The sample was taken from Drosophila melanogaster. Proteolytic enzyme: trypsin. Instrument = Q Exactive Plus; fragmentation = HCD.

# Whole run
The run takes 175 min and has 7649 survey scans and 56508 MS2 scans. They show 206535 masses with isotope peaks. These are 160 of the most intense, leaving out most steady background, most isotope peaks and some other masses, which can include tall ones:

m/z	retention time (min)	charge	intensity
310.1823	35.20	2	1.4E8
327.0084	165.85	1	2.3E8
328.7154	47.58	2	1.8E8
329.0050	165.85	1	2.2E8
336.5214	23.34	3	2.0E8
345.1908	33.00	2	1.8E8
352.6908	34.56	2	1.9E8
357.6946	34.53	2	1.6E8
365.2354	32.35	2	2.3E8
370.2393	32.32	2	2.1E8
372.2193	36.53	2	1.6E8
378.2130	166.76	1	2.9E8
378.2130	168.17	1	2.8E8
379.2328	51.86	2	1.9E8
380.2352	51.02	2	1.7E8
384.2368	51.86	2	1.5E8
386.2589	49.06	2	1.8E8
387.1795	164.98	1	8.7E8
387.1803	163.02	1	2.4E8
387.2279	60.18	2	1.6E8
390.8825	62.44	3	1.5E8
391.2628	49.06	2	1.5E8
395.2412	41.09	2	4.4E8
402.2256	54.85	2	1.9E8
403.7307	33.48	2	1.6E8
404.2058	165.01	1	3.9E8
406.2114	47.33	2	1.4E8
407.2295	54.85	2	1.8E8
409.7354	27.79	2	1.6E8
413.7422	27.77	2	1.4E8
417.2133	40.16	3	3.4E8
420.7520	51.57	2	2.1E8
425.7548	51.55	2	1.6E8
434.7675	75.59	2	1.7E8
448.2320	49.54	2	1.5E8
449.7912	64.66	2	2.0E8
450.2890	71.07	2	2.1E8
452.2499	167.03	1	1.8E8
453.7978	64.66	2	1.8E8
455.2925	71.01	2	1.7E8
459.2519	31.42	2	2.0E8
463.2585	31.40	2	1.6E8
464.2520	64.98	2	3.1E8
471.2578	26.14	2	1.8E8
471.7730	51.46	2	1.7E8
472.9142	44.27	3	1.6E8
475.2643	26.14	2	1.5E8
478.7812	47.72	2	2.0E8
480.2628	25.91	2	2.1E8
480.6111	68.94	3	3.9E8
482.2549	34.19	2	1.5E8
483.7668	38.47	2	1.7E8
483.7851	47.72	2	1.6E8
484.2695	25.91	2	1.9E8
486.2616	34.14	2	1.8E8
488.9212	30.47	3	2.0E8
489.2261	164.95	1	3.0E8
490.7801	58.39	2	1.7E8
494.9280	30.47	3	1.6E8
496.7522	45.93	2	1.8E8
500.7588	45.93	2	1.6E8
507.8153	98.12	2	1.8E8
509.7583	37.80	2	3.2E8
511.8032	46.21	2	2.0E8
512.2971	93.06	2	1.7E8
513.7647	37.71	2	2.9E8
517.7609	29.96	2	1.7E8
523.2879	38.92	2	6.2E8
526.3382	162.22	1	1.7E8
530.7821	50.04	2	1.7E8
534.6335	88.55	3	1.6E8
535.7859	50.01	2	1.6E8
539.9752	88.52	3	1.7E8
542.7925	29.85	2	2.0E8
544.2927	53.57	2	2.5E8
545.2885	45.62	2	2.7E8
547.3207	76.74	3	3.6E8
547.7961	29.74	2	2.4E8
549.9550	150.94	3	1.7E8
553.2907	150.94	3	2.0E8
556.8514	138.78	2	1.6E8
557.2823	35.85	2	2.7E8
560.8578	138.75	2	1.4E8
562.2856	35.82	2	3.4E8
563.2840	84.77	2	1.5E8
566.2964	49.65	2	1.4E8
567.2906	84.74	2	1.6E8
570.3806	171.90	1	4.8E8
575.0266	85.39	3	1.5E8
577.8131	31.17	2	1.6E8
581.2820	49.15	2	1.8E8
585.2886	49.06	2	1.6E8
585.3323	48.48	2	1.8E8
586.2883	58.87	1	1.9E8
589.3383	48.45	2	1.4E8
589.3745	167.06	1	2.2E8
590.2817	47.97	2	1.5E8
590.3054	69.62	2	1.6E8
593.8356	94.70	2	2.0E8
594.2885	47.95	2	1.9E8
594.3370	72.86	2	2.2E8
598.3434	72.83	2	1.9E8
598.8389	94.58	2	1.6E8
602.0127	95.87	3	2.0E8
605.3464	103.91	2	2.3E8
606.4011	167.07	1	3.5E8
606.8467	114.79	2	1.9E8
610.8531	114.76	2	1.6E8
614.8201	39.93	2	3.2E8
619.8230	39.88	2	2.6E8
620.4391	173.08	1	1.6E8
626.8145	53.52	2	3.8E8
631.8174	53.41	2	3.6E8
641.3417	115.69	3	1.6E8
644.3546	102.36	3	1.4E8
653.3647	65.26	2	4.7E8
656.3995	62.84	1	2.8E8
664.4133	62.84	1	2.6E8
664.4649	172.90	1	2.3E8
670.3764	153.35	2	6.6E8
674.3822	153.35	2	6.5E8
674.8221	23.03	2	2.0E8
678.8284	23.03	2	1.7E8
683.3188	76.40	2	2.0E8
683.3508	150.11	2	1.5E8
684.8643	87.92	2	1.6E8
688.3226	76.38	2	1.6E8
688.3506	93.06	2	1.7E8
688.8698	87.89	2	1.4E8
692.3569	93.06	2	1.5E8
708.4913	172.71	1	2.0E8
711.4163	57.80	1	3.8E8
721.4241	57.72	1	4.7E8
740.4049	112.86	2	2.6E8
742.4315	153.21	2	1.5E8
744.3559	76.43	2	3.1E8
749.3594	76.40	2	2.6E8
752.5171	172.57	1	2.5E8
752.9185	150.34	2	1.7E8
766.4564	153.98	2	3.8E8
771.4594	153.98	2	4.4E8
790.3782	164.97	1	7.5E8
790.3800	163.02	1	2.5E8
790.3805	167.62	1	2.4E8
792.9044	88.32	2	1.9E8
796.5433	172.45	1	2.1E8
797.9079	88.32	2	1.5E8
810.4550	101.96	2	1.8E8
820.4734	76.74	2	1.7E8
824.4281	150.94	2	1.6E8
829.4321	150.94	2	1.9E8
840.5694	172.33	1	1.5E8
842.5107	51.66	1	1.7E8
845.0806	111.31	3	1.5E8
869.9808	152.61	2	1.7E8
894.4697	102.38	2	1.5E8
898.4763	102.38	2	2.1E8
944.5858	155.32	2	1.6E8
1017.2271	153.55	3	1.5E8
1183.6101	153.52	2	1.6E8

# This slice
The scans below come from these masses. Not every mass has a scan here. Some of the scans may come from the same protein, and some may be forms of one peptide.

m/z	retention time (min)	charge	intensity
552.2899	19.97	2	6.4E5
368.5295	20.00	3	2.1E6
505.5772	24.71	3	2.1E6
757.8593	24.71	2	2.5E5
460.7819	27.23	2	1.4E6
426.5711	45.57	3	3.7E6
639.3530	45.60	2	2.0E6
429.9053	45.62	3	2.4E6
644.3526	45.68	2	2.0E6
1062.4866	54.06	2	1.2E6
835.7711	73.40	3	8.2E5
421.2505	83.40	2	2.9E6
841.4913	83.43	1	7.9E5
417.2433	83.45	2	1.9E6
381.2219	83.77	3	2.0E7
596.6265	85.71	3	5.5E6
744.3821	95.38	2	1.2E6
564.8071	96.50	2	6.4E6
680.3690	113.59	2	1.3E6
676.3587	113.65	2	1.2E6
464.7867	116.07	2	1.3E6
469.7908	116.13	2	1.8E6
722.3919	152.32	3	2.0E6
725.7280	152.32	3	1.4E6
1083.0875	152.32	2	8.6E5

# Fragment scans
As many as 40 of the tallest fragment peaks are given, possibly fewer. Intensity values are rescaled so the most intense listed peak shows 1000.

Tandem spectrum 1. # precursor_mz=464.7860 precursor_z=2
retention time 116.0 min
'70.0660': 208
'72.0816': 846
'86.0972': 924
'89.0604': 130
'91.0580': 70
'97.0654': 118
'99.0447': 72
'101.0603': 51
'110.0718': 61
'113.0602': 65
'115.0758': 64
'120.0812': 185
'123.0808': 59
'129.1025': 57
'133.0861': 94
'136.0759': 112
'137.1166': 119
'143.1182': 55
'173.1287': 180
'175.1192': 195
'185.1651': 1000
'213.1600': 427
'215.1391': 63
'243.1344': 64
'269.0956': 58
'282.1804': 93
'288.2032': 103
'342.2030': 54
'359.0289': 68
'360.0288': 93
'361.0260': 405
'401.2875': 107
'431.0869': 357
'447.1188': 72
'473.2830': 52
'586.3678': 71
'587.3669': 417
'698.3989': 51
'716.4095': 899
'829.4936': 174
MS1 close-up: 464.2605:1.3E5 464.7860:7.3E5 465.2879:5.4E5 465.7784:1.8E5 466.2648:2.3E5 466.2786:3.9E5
Best match: VLEWILR (99%)
Assignments: Imm-V 72.0816, Imm-L/I 86.0972, y(1) 175.1192, a(2) 185.1651, b(2) 213.1600, int(LE-CO) 215.1391, int(LE) 243.1344, y(2) 288.2032, b(3) 342.2030, y(3) 401.2875, y(4) 587.3669, y(5)-H2O 698.3989, y(5) 716.4095, y(6) 829.4936

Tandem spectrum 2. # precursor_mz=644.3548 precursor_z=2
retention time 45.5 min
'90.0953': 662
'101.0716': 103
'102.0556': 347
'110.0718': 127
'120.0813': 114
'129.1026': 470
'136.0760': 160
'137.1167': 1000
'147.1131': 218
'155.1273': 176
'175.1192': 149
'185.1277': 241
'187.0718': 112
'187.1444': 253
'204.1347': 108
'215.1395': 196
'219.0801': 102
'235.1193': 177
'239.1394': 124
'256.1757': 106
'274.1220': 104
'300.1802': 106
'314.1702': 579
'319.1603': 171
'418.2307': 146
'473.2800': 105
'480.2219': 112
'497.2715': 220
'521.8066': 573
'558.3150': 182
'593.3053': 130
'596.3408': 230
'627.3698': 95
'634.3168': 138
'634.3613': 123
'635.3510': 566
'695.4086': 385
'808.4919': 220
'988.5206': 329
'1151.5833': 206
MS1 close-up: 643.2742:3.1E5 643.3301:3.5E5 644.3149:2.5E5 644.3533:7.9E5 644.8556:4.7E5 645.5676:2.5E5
Best match: SGTPHIVVGTPGR(+10.01) (99%)
Assignments: Imm-H 110.0718, y(1) 185.1277, y(9)^2+ 473.2800, b(5) 480.2219, y(5) 497.2715, y(10)^2+ 521.8066, b(6) 593.3053, y(6) 596.3408, prec-H2O^2+ 635.3510, y(7) 695.4086, y(8) 808.4919

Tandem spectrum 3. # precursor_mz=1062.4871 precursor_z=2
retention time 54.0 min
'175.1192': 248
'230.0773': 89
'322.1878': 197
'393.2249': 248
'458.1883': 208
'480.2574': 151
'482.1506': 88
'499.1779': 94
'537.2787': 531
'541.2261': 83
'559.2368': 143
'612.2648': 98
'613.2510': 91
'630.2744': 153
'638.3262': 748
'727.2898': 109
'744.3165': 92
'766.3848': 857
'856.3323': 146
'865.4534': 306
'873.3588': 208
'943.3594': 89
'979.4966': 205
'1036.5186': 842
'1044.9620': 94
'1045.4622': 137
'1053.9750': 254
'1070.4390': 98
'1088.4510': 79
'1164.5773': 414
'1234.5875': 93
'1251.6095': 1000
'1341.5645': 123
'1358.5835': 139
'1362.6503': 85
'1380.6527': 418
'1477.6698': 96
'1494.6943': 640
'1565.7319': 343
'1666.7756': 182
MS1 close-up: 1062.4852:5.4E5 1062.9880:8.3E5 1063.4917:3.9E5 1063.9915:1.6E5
Best match: LDNDTANESQGNVQTGSAFR (99%)
Assignments: y(1) 175.1192, int(DN) 230.0773, y(2) 322.1878, y(3) 393.2249, b(4) 458.1883, y(4) 480.2574, y(5) 537.2787, b(5)-H2O 541.2261, b(5) 559.2368, b(6)-H2O 612.2648, b(6)-NH3 613.2510, b(6) 630.2744, y(6) 638.3262, b(7)-NH3 727.2898, b(7) 744.3165, y(7) 766.3848, b(8)-NH3 856.3323, y(8) 865.4534, b(8) 873.3588, b(9)-NH3 943.3594, y(9) 979.4966, y(10) 1036.5186, prec-NH3^2+ 1053.9750, b(10)-H2O 1070.4390, b(10) 1088.4510, y(11) 1164.5773, y(12)-NH3 1234.5875, y(12) 1251.6095, b(13)-NH3 1341.5645, b(13) 1358.5835, y(13)-H2O 1362.6503, y(13) 1380.6527, y(14)-NH3 1477.6698, y(14) 1494.6943, y(15) 1565.7319, y(16) 1666.7756

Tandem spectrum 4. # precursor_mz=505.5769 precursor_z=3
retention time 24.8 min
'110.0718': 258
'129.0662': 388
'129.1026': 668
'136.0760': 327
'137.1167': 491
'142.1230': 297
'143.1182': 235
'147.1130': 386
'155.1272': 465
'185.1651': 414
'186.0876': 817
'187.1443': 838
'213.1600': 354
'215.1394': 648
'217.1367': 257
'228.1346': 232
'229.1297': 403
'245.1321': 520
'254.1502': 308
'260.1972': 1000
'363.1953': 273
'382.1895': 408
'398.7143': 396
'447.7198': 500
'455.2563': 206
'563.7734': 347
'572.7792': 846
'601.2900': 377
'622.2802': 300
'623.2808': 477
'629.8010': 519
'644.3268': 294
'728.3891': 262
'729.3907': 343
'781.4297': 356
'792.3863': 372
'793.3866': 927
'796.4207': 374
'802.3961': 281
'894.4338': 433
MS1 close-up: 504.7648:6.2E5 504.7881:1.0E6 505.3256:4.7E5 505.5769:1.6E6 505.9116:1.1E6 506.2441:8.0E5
Best match: AGGAGGPSGTGTGGAHFR (90%)
Assignments: Imm-H 110.0718, b(2) 129.0662, b(3) 186.0876, y(12)-H2O^2+ 563.7734, y(12)^2+ 572.7792, y(13)^2+ 601.2900, y(14)^2+ 629.8010, y(6) 644.3268, y(8) 802.3961

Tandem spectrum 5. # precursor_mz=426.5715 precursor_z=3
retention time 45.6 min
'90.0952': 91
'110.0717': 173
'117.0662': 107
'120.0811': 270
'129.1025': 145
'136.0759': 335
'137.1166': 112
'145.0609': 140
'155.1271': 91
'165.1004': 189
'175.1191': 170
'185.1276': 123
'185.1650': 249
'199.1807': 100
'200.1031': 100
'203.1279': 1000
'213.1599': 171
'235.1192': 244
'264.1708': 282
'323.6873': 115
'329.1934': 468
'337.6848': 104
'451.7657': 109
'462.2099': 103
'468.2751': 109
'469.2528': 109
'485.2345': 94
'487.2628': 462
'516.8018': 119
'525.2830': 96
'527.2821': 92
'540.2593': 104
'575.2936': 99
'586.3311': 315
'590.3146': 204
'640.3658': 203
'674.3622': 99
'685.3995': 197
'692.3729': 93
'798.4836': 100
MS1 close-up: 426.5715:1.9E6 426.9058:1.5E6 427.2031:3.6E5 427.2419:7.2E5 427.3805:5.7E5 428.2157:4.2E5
Compared with scan 2, the neutral mass is about 10.00 Da lighter. Moved by the same mass: scan 2's y(1) to 175.1191, y(5) to 487.2628, y(6) to 586.3311, y(7) to 685.3995, y(8) to 798.4836.
Best match: SGTPHIVVGTPGR (99%)
Assignments: Imm-H 110.0717, a(2) 117.0662, b(2) 145.0609, y(3)^2+ 165.1004, y(1) 175.1191, int(IV-CO) 185.1650, int(IV) 213.1599, int(PH) 235.1192, y(3) 329.1934, b(7)-H2O^2+ 337.6848, b(5)-H2O 462.2099, y(9)^2+ 468.2751, y(5)-H2O 469.2528, y(5) 487.2628, y(10)^2+ 516.8018, b(6)-H2O 575.2936, y(6) 586.3311, b(7)-H2O 674.3622, y(7) 685.3995, b(7) 692.3729, y(8) 798.4836

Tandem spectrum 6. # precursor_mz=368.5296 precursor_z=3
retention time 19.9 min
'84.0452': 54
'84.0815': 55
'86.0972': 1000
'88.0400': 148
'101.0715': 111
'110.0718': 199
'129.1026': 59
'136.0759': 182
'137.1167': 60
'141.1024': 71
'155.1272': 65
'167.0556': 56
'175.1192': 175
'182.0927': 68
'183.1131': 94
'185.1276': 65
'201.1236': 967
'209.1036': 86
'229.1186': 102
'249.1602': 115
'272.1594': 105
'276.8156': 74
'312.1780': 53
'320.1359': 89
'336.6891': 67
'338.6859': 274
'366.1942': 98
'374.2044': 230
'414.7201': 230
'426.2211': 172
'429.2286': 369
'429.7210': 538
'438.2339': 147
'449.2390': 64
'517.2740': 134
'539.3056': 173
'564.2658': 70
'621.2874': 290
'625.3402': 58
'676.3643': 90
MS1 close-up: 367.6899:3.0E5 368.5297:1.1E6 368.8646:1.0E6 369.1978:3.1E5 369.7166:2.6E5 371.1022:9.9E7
Best match: DLQAHINHR (99%)
Assignments: Imm-Q-NH3 84.0452, Imm-L/I 86.0972, a(1) 88.0400, Imm-Q 101.0715, Imm-H 110.0718, y(1) 175.1192, a(2) 201.1236, int(AH) 209.1036, b(2) 229.1186, y(2) 312.1780, y(5)^2+ 338.6859, y(6)^2+ 374.2044, y(3) 426.2211, y(7)-NH3^2+ 429.7210, y(7)^2+ 438.2339, y(4) 539.3056, y(5) 676.3643

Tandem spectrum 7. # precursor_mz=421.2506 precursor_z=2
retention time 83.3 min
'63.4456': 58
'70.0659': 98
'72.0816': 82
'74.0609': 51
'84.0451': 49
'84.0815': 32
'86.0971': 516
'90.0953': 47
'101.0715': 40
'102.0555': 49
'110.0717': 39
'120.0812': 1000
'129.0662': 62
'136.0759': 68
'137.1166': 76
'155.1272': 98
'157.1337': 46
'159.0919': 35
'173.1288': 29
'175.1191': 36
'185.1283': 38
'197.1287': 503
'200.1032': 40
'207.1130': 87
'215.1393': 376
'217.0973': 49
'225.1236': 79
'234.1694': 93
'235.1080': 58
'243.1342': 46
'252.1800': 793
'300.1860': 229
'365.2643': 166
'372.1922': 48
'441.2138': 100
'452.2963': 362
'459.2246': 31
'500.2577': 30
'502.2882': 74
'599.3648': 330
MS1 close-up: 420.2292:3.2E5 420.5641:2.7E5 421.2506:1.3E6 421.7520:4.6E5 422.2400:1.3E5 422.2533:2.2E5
Best match: EIFSLPK(+8.01) (99%)
Assignments: Imm-P 70.0659, Imm-E-H2O 84.0451, Imm-L/I 86.0971, a(1) 102.0555, Imm-F 120.0812, y(1)-H2O 137.1166, y(1) 155.1272, int(FS-CO) 207.1130, a(2) 215.1393, int(FS-H2O) 217.0973, b(2)-H2O 225.1236, y(2)-H2O 234.1694, int(FS) 235.1080, b(2) 243.1342, y(2) 252.1800, y(5)^2+ 300.1860, y(3) 365.2643, b(3)-H2O 372.1922, y(4) 452.2963, b(4)-H2O 459.2246, y(5) 599.3648

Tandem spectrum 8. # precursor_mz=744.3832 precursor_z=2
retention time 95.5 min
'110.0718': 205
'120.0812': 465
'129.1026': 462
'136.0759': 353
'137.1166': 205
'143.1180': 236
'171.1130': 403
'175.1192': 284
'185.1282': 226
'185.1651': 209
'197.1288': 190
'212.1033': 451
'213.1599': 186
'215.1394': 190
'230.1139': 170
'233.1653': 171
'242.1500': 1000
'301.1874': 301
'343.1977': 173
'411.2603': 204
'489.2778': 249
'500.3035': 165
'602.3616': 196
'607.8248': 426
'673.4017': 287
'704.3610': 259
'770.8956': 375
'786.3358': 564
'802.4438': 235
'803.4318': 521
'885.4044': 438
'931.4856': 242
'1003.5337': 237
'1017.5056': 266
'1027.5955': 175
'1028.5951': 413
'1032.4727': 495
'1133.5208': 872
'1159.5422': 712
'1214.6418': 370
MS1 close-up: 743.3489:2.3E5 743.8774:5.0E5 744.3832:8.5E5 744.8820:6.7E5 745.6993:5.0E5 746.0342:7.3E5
Best match: GLAITFVSDENDAK(+8.01) (90%)
Assignments: Imm-F 120.0812, y(1)-H2O 137.1166, a(2) 143.1180, b(2) 171.1130, b(3) 242.1500, y(7) 786.3358, y(8) 885.4044, y(9) 1032.4727, y(10) 1133.5208

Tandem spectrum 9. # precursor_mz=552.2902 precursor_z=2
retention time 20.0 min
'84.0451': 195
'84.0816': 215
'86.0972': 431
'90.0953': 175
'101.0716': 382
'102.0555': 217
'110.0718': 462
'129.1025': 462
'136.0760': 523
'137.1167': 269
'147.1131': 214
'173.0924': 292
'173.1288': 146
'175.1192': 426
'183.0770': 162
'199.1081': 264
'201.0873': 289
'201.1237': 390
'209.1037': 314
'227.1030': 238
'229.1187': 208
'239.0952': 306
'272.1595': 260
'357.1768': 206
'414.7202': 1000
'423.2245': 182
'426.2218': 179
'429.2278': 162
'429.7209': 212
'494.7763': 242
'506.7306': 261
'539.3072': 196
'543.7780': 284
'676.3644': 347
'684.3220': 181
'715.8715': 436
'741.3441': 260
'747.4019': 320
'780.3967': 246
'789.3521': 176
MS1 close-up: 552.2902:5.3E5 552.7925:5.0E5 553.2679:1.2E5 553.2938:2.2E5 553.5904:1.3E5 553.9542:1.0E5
Same neutral mass as scan 6, in a different charge state and at about the same time. Recurring here: that scan's b(2), y(1), y(3), y(4) and y(5).
Best match: DLQAHINHR (99%)
Assignments: Imm-Q-NH3 84.0451, Imm-L/I 86.0972, Imm-Q 101.0716, Imm-H 110.0718, y(1) 175.1192, a(2) 201.1237, b(2) 229.1187, b(3) 357.1768, y(3) 426.2218, y(7)-NH3^2+ 429.7209, y(8)^2+ 494.7763, y(4) 539.3072, prec-NH3^2+ 543.7780, y(5) 676.3644, y(6) 747.4019

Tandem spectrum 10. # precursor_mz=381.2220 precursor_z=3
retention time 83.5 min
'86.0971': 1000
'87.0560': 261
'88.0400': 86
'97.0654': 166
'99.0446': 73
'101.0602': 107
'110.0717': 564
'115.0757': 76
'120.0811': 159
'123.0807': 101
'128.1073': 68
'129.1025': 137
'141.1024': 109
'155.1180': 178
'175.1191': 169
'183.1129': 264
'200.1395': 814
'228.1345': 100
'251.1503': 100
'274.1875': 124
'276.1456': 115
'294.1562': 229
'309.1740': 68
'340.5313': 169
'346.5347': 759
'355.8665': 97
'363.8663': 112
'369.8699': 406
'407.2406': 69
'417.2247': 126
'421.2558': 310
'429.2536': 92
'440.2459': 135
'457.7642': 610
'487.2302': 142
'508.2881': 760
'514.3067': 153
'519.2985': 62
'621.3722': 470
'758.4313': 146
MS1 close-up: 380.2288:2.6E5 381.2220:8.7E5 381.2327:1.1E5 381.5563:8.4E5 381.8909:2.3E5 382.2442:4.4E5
Best match: NLRHLTM(+15.99)IK (95%)
Assignments: Imm-L/I 86.0971, a(1) 87.0560, Imm-H 110.0717, y(1)-H2O 129.1025, a(2) 200.1395, b(2) 228.1345, int(HL) 251.1503, b(5)-NH3^2+ 309.1740, y(3) 407.2406, y(7)^2+ 457.7642, y(4) 508.2881, y(8)^2+ 514.3067, y(5) 621.3722, y(6) 758.4313

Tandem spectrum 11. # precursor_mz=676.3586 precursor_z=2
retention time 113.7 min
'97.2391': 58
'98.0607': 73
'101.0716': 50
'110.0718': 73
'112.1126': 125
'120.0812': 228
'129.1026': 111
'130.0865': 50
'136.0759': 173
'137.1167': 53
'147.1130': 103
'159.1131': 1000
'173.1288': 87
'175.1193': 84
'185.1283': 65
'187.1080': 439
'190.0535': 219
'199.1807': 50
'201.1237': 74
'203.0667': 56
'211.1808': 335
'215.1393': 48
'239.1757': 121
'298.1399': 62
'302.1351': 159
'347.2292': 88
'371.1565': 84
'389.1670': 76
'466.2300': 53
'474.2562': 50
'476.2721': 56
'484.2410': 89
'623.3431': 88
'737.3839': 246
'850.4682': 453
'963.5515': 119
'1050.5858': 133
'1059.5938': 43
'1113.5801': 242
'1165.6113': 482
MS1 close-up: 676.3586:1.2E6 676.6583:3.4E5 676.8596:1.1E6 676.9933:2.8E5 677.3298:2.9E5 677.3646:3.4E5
Best match: SVDSLLNFETVK (99%)
Assignments: Imm-F 120.0812, y(1)-H2O 129.1026, y(1)-NH3 130.0865, y(1) 147.1130, a(2) 159.1131, int(SL-CO) 173.1288, b(2) 187.1080, int(SL) 201.1237, int(DS) 203.0667, b(3) 302.1351, y(3) 347.2292, b(4)-H2O 371.1565, b(4) 389.1670, y(4) 476.2721, b(5)-H2O 484.2410, y(5) 623.3431, y(6) 737.3839, y(7) 850.4682, y(8) 963.5515, y(9) 1050.5858, y(10) 1165.6113

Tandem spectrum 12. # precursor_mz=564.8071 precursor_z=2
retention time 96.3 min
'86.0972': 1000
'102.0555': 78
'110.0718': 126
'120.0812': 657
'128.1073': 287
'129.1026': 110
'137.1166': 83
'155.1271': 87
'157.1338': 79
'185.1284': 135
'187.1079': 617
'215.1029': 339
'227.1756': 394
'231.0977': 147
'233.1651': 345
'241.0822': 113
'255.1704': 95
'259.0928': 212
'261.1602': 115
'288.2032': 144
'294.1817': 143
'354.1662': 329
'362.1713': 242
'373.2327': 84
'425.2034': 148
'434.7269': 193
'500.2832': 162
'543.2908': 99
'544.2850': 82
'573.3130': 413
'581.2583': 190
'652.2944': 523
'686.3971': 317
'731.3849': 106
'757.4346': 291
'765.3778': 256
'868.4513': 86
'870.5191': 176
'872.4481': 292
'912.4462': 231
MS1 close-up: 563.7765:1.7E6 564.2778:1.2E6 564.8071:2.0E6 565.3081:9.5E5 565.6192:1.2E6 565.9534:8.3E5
Best match: not identified

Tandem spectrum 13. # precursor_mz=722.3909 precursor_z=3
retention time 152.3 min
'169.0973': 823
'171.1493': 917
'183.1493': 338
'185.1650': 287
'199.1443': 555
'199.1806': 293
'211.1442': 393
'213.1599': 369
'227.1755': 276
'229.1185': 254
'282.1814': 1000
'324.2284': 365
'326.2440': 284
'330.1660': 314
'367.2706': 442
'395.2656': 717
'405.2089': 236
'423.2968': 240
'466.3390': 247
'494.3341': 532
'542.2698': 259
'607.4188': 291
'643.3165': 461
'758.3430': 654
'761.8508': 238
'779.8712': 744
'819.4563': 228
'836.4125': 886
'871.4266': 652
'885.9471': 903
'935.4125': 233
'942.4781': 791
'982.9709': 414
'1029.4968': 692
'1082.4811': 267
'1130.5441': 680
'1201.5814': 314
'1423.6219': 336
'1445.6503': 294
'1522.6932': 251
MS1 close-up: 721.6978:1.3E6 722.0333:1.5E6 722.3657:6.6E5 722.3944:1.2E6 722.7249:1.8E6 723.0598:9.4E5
Best match: APIIVLLDEATSALDTHTER (99%)
Assignments: b(2) 169.0973, int(PI-CO) 183.1493, int(IV-CO) 185.1650, int(II-CO) 199.1806, int(PI) 211.1442, int(IV) 213.1599, int(II) 227.1755, int(LD) 229.1185, b(3) 282.1814, int(PII) 324.2284, int(IIV) 326.2440, int(LDT) 330.1660, a(4) 367.2706, b(4) 395.2656, y(3) 405.2089, int(PIIV) 423.2968, a(5) 466.3390, b(5) 494.3341, y(4) 542.2698, b(6) 607.4188, y(5) 643.3165, y(6) 758.3430, y(14)^2+ 779.8712, y(15)^2+ 836.4125, y(7) 871.4266, y(16)^2+ 885.9471, y(9) 1029.4968, y(10) 1130.5441, y(11) 1201.5814, y(13) 1445.6503

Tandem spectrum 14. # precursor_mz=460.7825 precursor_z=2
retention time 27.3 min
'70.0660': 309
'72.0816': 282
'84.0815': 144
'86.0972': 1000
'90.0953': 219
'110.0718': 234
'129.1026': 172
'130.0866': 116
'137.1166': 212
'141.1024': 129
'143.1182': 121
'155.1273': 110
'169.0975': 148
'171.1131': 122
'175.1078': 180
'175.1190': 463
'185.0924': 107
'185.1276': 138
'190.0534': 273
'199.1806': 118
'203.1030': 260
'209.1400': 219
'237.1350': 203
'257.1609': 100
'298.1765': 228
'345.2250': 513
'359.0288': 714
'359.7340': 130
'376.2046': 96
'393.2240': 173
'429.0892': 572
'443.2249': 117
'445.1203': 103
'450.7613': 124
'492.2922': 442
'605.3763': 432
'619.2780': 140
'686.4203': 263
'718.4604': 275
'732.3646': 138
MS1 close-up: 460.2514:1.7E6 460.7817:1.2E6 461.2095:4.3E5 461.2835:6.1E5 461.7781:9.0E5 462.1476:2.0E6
Best match: TTIIVAHR(+10.01) (99%)
Assignments: Imm-V 72.0816, Imm-L/I 86.0972, Imm-H 110.0718, a(2) 175.1078, b(2)-H2O 185.0924, y(1) 185.1276, b(2) 203.1030, b(3)-H2O 298.1765, y(6)^2+ 359.7340, y(3) 393.2240, y(4) 492.2922, y(5) 605.3763, y(6) 718.4604

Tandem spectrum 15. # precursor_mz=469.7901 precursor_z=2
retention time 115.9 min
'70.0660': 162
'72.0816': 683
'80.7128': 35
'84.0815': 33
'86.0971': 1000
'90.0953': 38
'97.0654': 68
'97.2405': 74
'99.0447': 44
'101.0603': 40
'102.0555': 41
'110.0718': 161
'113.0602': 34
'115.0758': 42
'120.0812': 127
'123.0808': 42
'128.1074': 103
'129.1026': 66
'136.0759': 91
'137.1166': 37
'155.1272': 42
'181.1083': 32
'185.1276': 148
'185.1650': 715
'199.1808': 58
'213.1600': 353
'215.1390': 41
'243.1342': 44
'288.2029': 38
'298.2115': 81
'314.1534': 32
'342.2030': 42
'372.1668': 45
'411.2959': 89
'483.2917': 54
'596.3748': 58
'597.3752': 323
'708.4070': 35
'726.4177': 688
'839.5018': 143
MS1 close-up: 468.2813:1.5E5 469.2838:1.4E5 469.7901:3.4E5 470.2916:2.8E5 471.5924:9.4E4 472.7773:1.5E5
Compared with scan 1, the neutral mass is about 10.01 Da heavier. Recurring here: that scan's b(2) and b(3). Shifted by that mass: that scan's y(1) to 185.1276, y(2) to 298.2115, y(3) to 411.2959, y(4) to 597.3752, y(5) to 726.4177.
Best match: VLEWILR(+10.01) (99%)
Assignments: Imm-V 72.0816, Imm-L/I 86.0971, Imm-E 102.0555, y(1) 185.1276, a(2) 185.1650, b(2) 213.1600, int(LE-CO) 215.1390, int(LE) 243.1342, y(2) 298.2115, b(3) 342.2030, y(3) 411.2959, y(4) 597.3752, y(5)-H2O 708.4070, y(5) 726.4177, y(6) 839.5018

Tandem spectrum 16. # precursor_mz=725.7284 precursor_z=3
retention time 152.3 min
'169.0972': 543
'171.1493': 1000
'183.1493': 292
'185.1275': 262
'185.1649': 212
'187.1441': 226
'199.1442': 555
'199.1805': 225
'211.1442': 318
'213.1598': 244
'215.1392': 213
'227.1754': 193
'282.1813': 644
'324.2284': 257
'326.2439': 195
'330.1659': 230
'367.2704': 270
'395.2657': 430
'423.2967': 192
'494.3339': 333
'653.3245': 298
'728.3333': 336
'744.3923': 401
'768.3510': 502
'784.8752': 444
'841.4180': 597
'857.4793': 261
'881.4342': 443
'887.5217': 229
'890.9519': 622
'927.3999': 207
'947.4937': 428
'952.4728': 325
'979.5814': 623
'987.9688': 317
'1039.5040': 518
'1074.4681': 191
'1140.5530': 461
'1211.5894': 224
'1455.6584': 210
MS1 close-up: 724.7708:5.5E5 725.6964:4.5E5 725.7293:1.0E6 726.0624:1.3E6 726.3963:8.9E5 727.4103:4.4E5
Against scan 13, this peptide measures about 10.01 Da heavier. Recurring here: scan 13's b(2), b(3), b(4) and b(5). Moved by the same mass: that scan's y(5) to 653.3245, y(6) to 768.3510, y(7) to 881.4342, y(9) to 1039.5040, y(10) to 1140.5530.
Best match: APIIVLLDEATSALDTHTER(+10.01) (90%)
Assignments: b(2) 169.0972, int(PI-CO) 183.1493, y(1) 185.1275, int(IV-CO) 185.1649, int(II-CO) 199.1805, int(PI) 211.1442, int(IV) 213.1598, int(II) 227.1754, b(3) 282.1813, int(PII) 324.2284, int(IIV) 326.2439, int(LDT) 330.1659, a(4) 367.2704, b(4) 395.2657, int(PIIV) 423.2967, b(5) 494.3339, y(5) 653.3245, y(13)^2+ 728.3333, y(6) 768.3510, y(14)^2+ 784.8752, y(15)^2+ 841.4180, y(7) 881.4342, y(16)^2+ 890.9519, y(17)^2+ 947.4937, y(8) 952.4728, y(9) 1039.5040, y(10) 1140.5530, y(11) 1211.5894, y(13) 1455.6584

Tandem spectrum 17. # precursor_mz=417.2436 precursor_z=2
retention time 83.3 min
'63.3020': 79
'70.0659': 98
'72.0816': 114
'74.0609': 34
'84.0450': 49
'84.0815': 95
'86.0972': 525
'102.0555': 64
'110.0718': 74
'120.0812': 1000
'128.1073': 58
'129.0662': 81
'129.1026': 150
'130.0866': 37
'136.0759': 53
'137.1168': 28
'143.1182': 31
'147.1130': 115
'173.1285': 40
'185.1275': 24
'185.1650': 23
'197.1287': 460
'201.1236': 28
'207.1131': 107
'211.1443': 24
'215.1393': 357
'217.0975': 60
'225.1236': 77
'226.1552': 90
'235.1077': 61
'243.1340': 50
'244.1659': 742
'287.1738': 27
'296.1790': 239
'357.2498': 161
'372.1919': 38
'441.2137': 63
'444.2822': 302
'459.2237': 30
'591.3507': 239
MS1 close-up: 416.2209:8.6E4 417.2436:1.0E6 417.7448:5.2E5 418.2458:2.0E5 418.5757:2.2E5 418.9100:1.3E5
Compared with scan 7, this peptide measures about 8.01 Da lighter. Recurring here: scan 7's b(2). Moved by the same mass: scan 7's y(1) to 147.1130, y(2) to 244.1659, y(3) to 357.2498, y(4) to 444.2822, y(5) to 591.3507.
Best match: EIFSLPK (98%)
Assignments: Imm-P 70.0659, Imm-E-H2O 84.0450, Imm-K-NH3 84.0815, Imm-L/I 86.0972, a(1) 102.0555, Imm-F 120.0812, y(1)-H2O 129.1026, y(1)-NH3 130.0866, y(1) 147.1130, int(SL-CO) 173.1285, int(SL) 201.1236, int(FS-CO) 207.1131, int(LP) 211.1443, a(2) 215.1393, int(FS-H2O) 217.0975, b(2)-H2O 225.1236, y(2)-H2O 226.1552, int(FS) 235.1077, b(2) 243.1340, y(2) 244.1659, y(5)-H2O^2+ 287.1738, y(5)^2+ 296.1790, y(3) 357.2498, b(3)-H2O 372.1919, y(4) 444.2822, b(4)-H2O 459.2237, y(5) 591.3507

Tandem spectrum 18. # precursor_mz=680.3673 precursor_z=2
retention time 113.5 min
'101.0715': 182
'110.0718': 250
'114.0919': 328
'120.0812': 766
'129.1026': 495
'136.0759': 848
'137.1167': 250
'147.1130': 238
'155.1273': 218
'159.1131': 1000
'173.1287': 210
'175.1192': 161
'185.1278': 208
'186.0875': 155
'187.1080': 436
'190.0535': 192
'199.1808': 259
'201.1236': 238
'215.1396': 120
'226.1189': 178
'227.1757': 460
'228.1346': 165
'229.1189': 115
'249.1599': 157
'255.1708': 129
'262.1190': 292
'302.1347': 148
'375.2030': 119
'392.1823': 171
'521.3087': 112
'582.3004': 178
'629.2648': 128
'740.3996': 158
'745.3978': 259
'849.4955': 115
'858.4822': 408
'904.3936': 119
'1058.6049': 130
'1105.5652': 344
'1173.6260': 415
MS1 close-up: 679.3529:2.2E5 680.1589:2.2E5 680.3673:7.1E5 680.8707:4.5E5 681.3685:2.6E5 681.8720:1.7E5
Relative to scan 11, this peptide measures about 8.02 Da heavier. Shared peaks include scan 11's b(2) and b(3). Shifted by that mass: that scan's y(1) to 155.1273, y(6) to 745.3978, y(7) to 858.4822, y(9) to 1058.6049, y(10) to 1173.6260.
Best match: SVDSLLNFETVK(+8.01) (80%)
Assignments: Imm-F 120.0812, y(1)-H2O 137.1167, y(1) 155.1273, a(2) 159.1131, b(2) 187.1080, b(3) 302.1347, int(LNF) 375.2030, y(6) 745.3978, y(7) 858.4822, y(9) 1058.6049, y(10) 1173.6260

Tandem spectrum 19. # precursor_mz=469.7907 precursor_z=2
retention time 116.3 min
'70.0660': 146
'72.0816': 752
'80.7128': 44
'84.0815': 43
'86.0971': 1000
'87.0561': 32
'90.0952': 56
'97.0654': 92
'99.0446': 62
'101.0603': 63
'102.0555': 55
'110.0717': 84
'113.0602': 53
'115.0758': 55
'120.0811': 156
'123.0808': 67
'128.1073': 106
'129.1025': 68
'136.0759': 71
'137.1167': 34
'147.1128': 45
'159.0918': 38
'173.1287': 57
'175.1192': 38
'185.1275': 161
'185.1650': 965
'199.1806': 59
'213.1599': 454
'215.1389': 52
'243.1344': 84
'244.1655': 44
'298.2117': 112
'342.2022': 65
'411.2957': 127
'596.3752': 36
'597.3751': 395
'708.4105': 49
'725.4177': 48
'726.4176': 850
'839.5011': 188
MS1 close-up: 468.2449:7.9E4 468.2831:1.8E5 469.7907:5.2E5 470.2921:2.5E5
The same precursor as scan 15 and at about the same time. Shared peaks include scan 15's b(2), b(3), y(1), y(2), y(3), y(4), y(5) and y(6).
Best match: VLEWILR(+10.01) (99%)
Assignments: Imm-V 72.0816, Imm-L/I 86.0971, Imm-E 102.0555, Imm-W 159.0918, y(1) 185.1275, a(2) 185.1650, b(2) 213.1599, int(LE-CO) 215.1389, int(LE) 243.1344, y(2) 298.2117, b(3) 342.2022, y(3) 411.2957, y(4) 597.3751, y(5)-H2O 708.4105, y(5) 726.4176, y(6) 839.5011

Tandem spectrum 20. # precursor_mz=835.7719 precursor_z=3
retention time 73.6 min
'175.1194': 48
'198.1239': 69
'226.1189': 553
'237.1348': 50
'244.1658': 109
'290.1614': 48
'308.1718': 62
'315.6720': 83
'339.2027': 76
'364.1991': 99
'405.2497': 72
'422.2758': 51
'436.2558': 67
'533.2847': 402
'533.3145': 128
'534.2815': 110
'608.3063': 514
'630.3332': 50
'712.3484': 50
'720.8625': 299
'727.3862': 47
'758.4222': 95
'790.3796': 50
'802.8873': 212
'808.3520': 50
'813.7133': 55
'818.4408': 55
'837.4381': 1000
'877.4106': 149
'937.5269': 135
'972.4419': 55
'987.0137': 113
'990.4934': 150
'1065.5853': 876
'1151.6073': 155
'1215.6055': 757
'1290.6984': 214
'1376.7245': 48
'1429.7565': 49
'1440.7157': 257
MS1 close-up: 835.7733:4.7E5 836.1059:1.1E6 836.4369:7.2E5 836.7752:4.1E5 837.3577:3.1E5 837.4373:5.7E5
Best match: HVAPQPPPLQPQPQLSAM(+15.99)AEQPK (99%)
Assignments: int(PQ-CO) 198.1239, int(PQ) 226.1189, b(2) 237.1348, y(2) 244.1658, b(3)-H2O 290.1614, b(3) 308.1718, b(6)^2+ 315.6720, int(PLQ) 339.2027, b(7)^2+ 364.1991, int(PPPL) 405.2497, int(PPLQ) 436.2558, b(5) 533.2847, y(11)^2+ 608.3063, b(6) 630.3332, y(13)-NH3^2+ 712.3484, y(13)^2+ 720.8625, b(7) 727.3862, y(7) 790.3796, y(8) 877.4106, b(9) 937.5269, y(18)^2+ 987.0137, y(9) 990.4934, b(10) 1065.5853, y(11)-CH4SO 1151.6073, y(11) 1215.6055, b(12) 1290.6984, y(13)-CH4SO 1376.7245, y(13) 1440.7157

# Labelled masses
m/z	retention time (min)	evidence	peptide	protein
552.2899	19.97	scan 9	DLQAHINHR	Hakai
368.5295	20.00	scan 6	DLQAHINHR	Hakai
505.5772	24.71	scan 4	AGGAGGPSGTGTGGAHFR	Hmt-1
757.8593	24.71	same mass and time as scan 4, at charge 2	AGGAGGPSGTGTGGAHFR	Hmt-1
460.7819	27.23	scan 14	TTIIVAHR(+10.01)	Hmt-1
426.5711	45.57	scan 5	SGTPHIVVGTPGR	Hel25E
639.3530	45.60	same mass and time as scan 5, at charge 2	SGTPHIVVGTPGR	Hel25E
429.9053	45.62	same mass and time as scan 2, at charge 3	SGTPHIVVGTPGR(+10.01)	Hel25E
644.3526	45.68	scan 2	SGTPHIVVGTPGR(+10.01)	Hel25E
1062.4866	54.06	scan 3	LDNDTANESQGNVQTGSAFR	Hmt-1
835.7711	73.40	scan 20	HVAPQPPPLQPQPQLSAM(+15.99)AEQPK	Hakai
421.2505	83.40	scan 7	EIFSLPK(+8.01)	Pepck1
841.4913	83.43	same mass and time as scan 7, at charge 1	EIFSLPK(+8.01)	Pepck1
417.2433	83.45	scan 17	EIFSLPK	Pepck1
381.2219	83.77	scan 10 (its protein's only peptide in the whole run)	NLRHLTM(+15.99)IK	Uncharacterized protein, isoform C (M9PED9) (rests on one peptide)
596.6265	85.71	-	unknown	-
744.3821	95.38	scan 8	GLAITFVSDENDAK(+8.01)	Hel25E
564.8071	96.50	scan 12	unknown	-
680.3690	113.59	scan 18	SVDSLLNFETVK(+8.01) (uncertain)	Hmt-1, if the peptide is right
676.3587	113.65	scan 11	SVDSLLNFETVK	Hmt-1
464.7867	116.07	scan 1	VLEWILR	Pepck1
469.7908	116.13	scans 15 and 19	VLEWILR(+10.01)	Pepck1
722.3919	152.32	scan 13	APIIVLLDEATSALDTHTER	Hmt-1
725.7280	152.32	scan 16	APIIVLLDEATSALDTHTER(+10.01)	Hmt-1
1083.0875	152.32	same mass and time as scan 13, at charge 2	APIIVLLDEATSALDTHTER	Hmt-1

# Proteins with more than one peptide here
- Scans 1, 7, 15, 17 and 19: 2 peptides of Phosphoenolpyruvate carboxykinase [GTP] (Pepck1, P20007). These scans cover residues 560-566 and 601-607 of its 647 residues.
- Scans 2, 5 and 8: 2 peptides of ATP-dependent RNA helicase WM6 (Hel25E, Q27268). These scans cover residues 160-172 and 382-395 of its 424 residues.
- Scans 3, 4, 11, 13, 14 and 16: 5 peptides of ATP-binding cassette sub-family B member 6 (Hmt-1, Q9VF20). These scans cover residues 207-226, 438-449, 730-749, 763-770 and 840-857 of its 866 residues. Scan 18 may belong here too.
- Scans 6, 9 and 20: 2 peptides of E3 ubiquitin-protein ligase Hakai (Hakai, M9PBE2). These scans cover residues 255-286 of its 473 residues.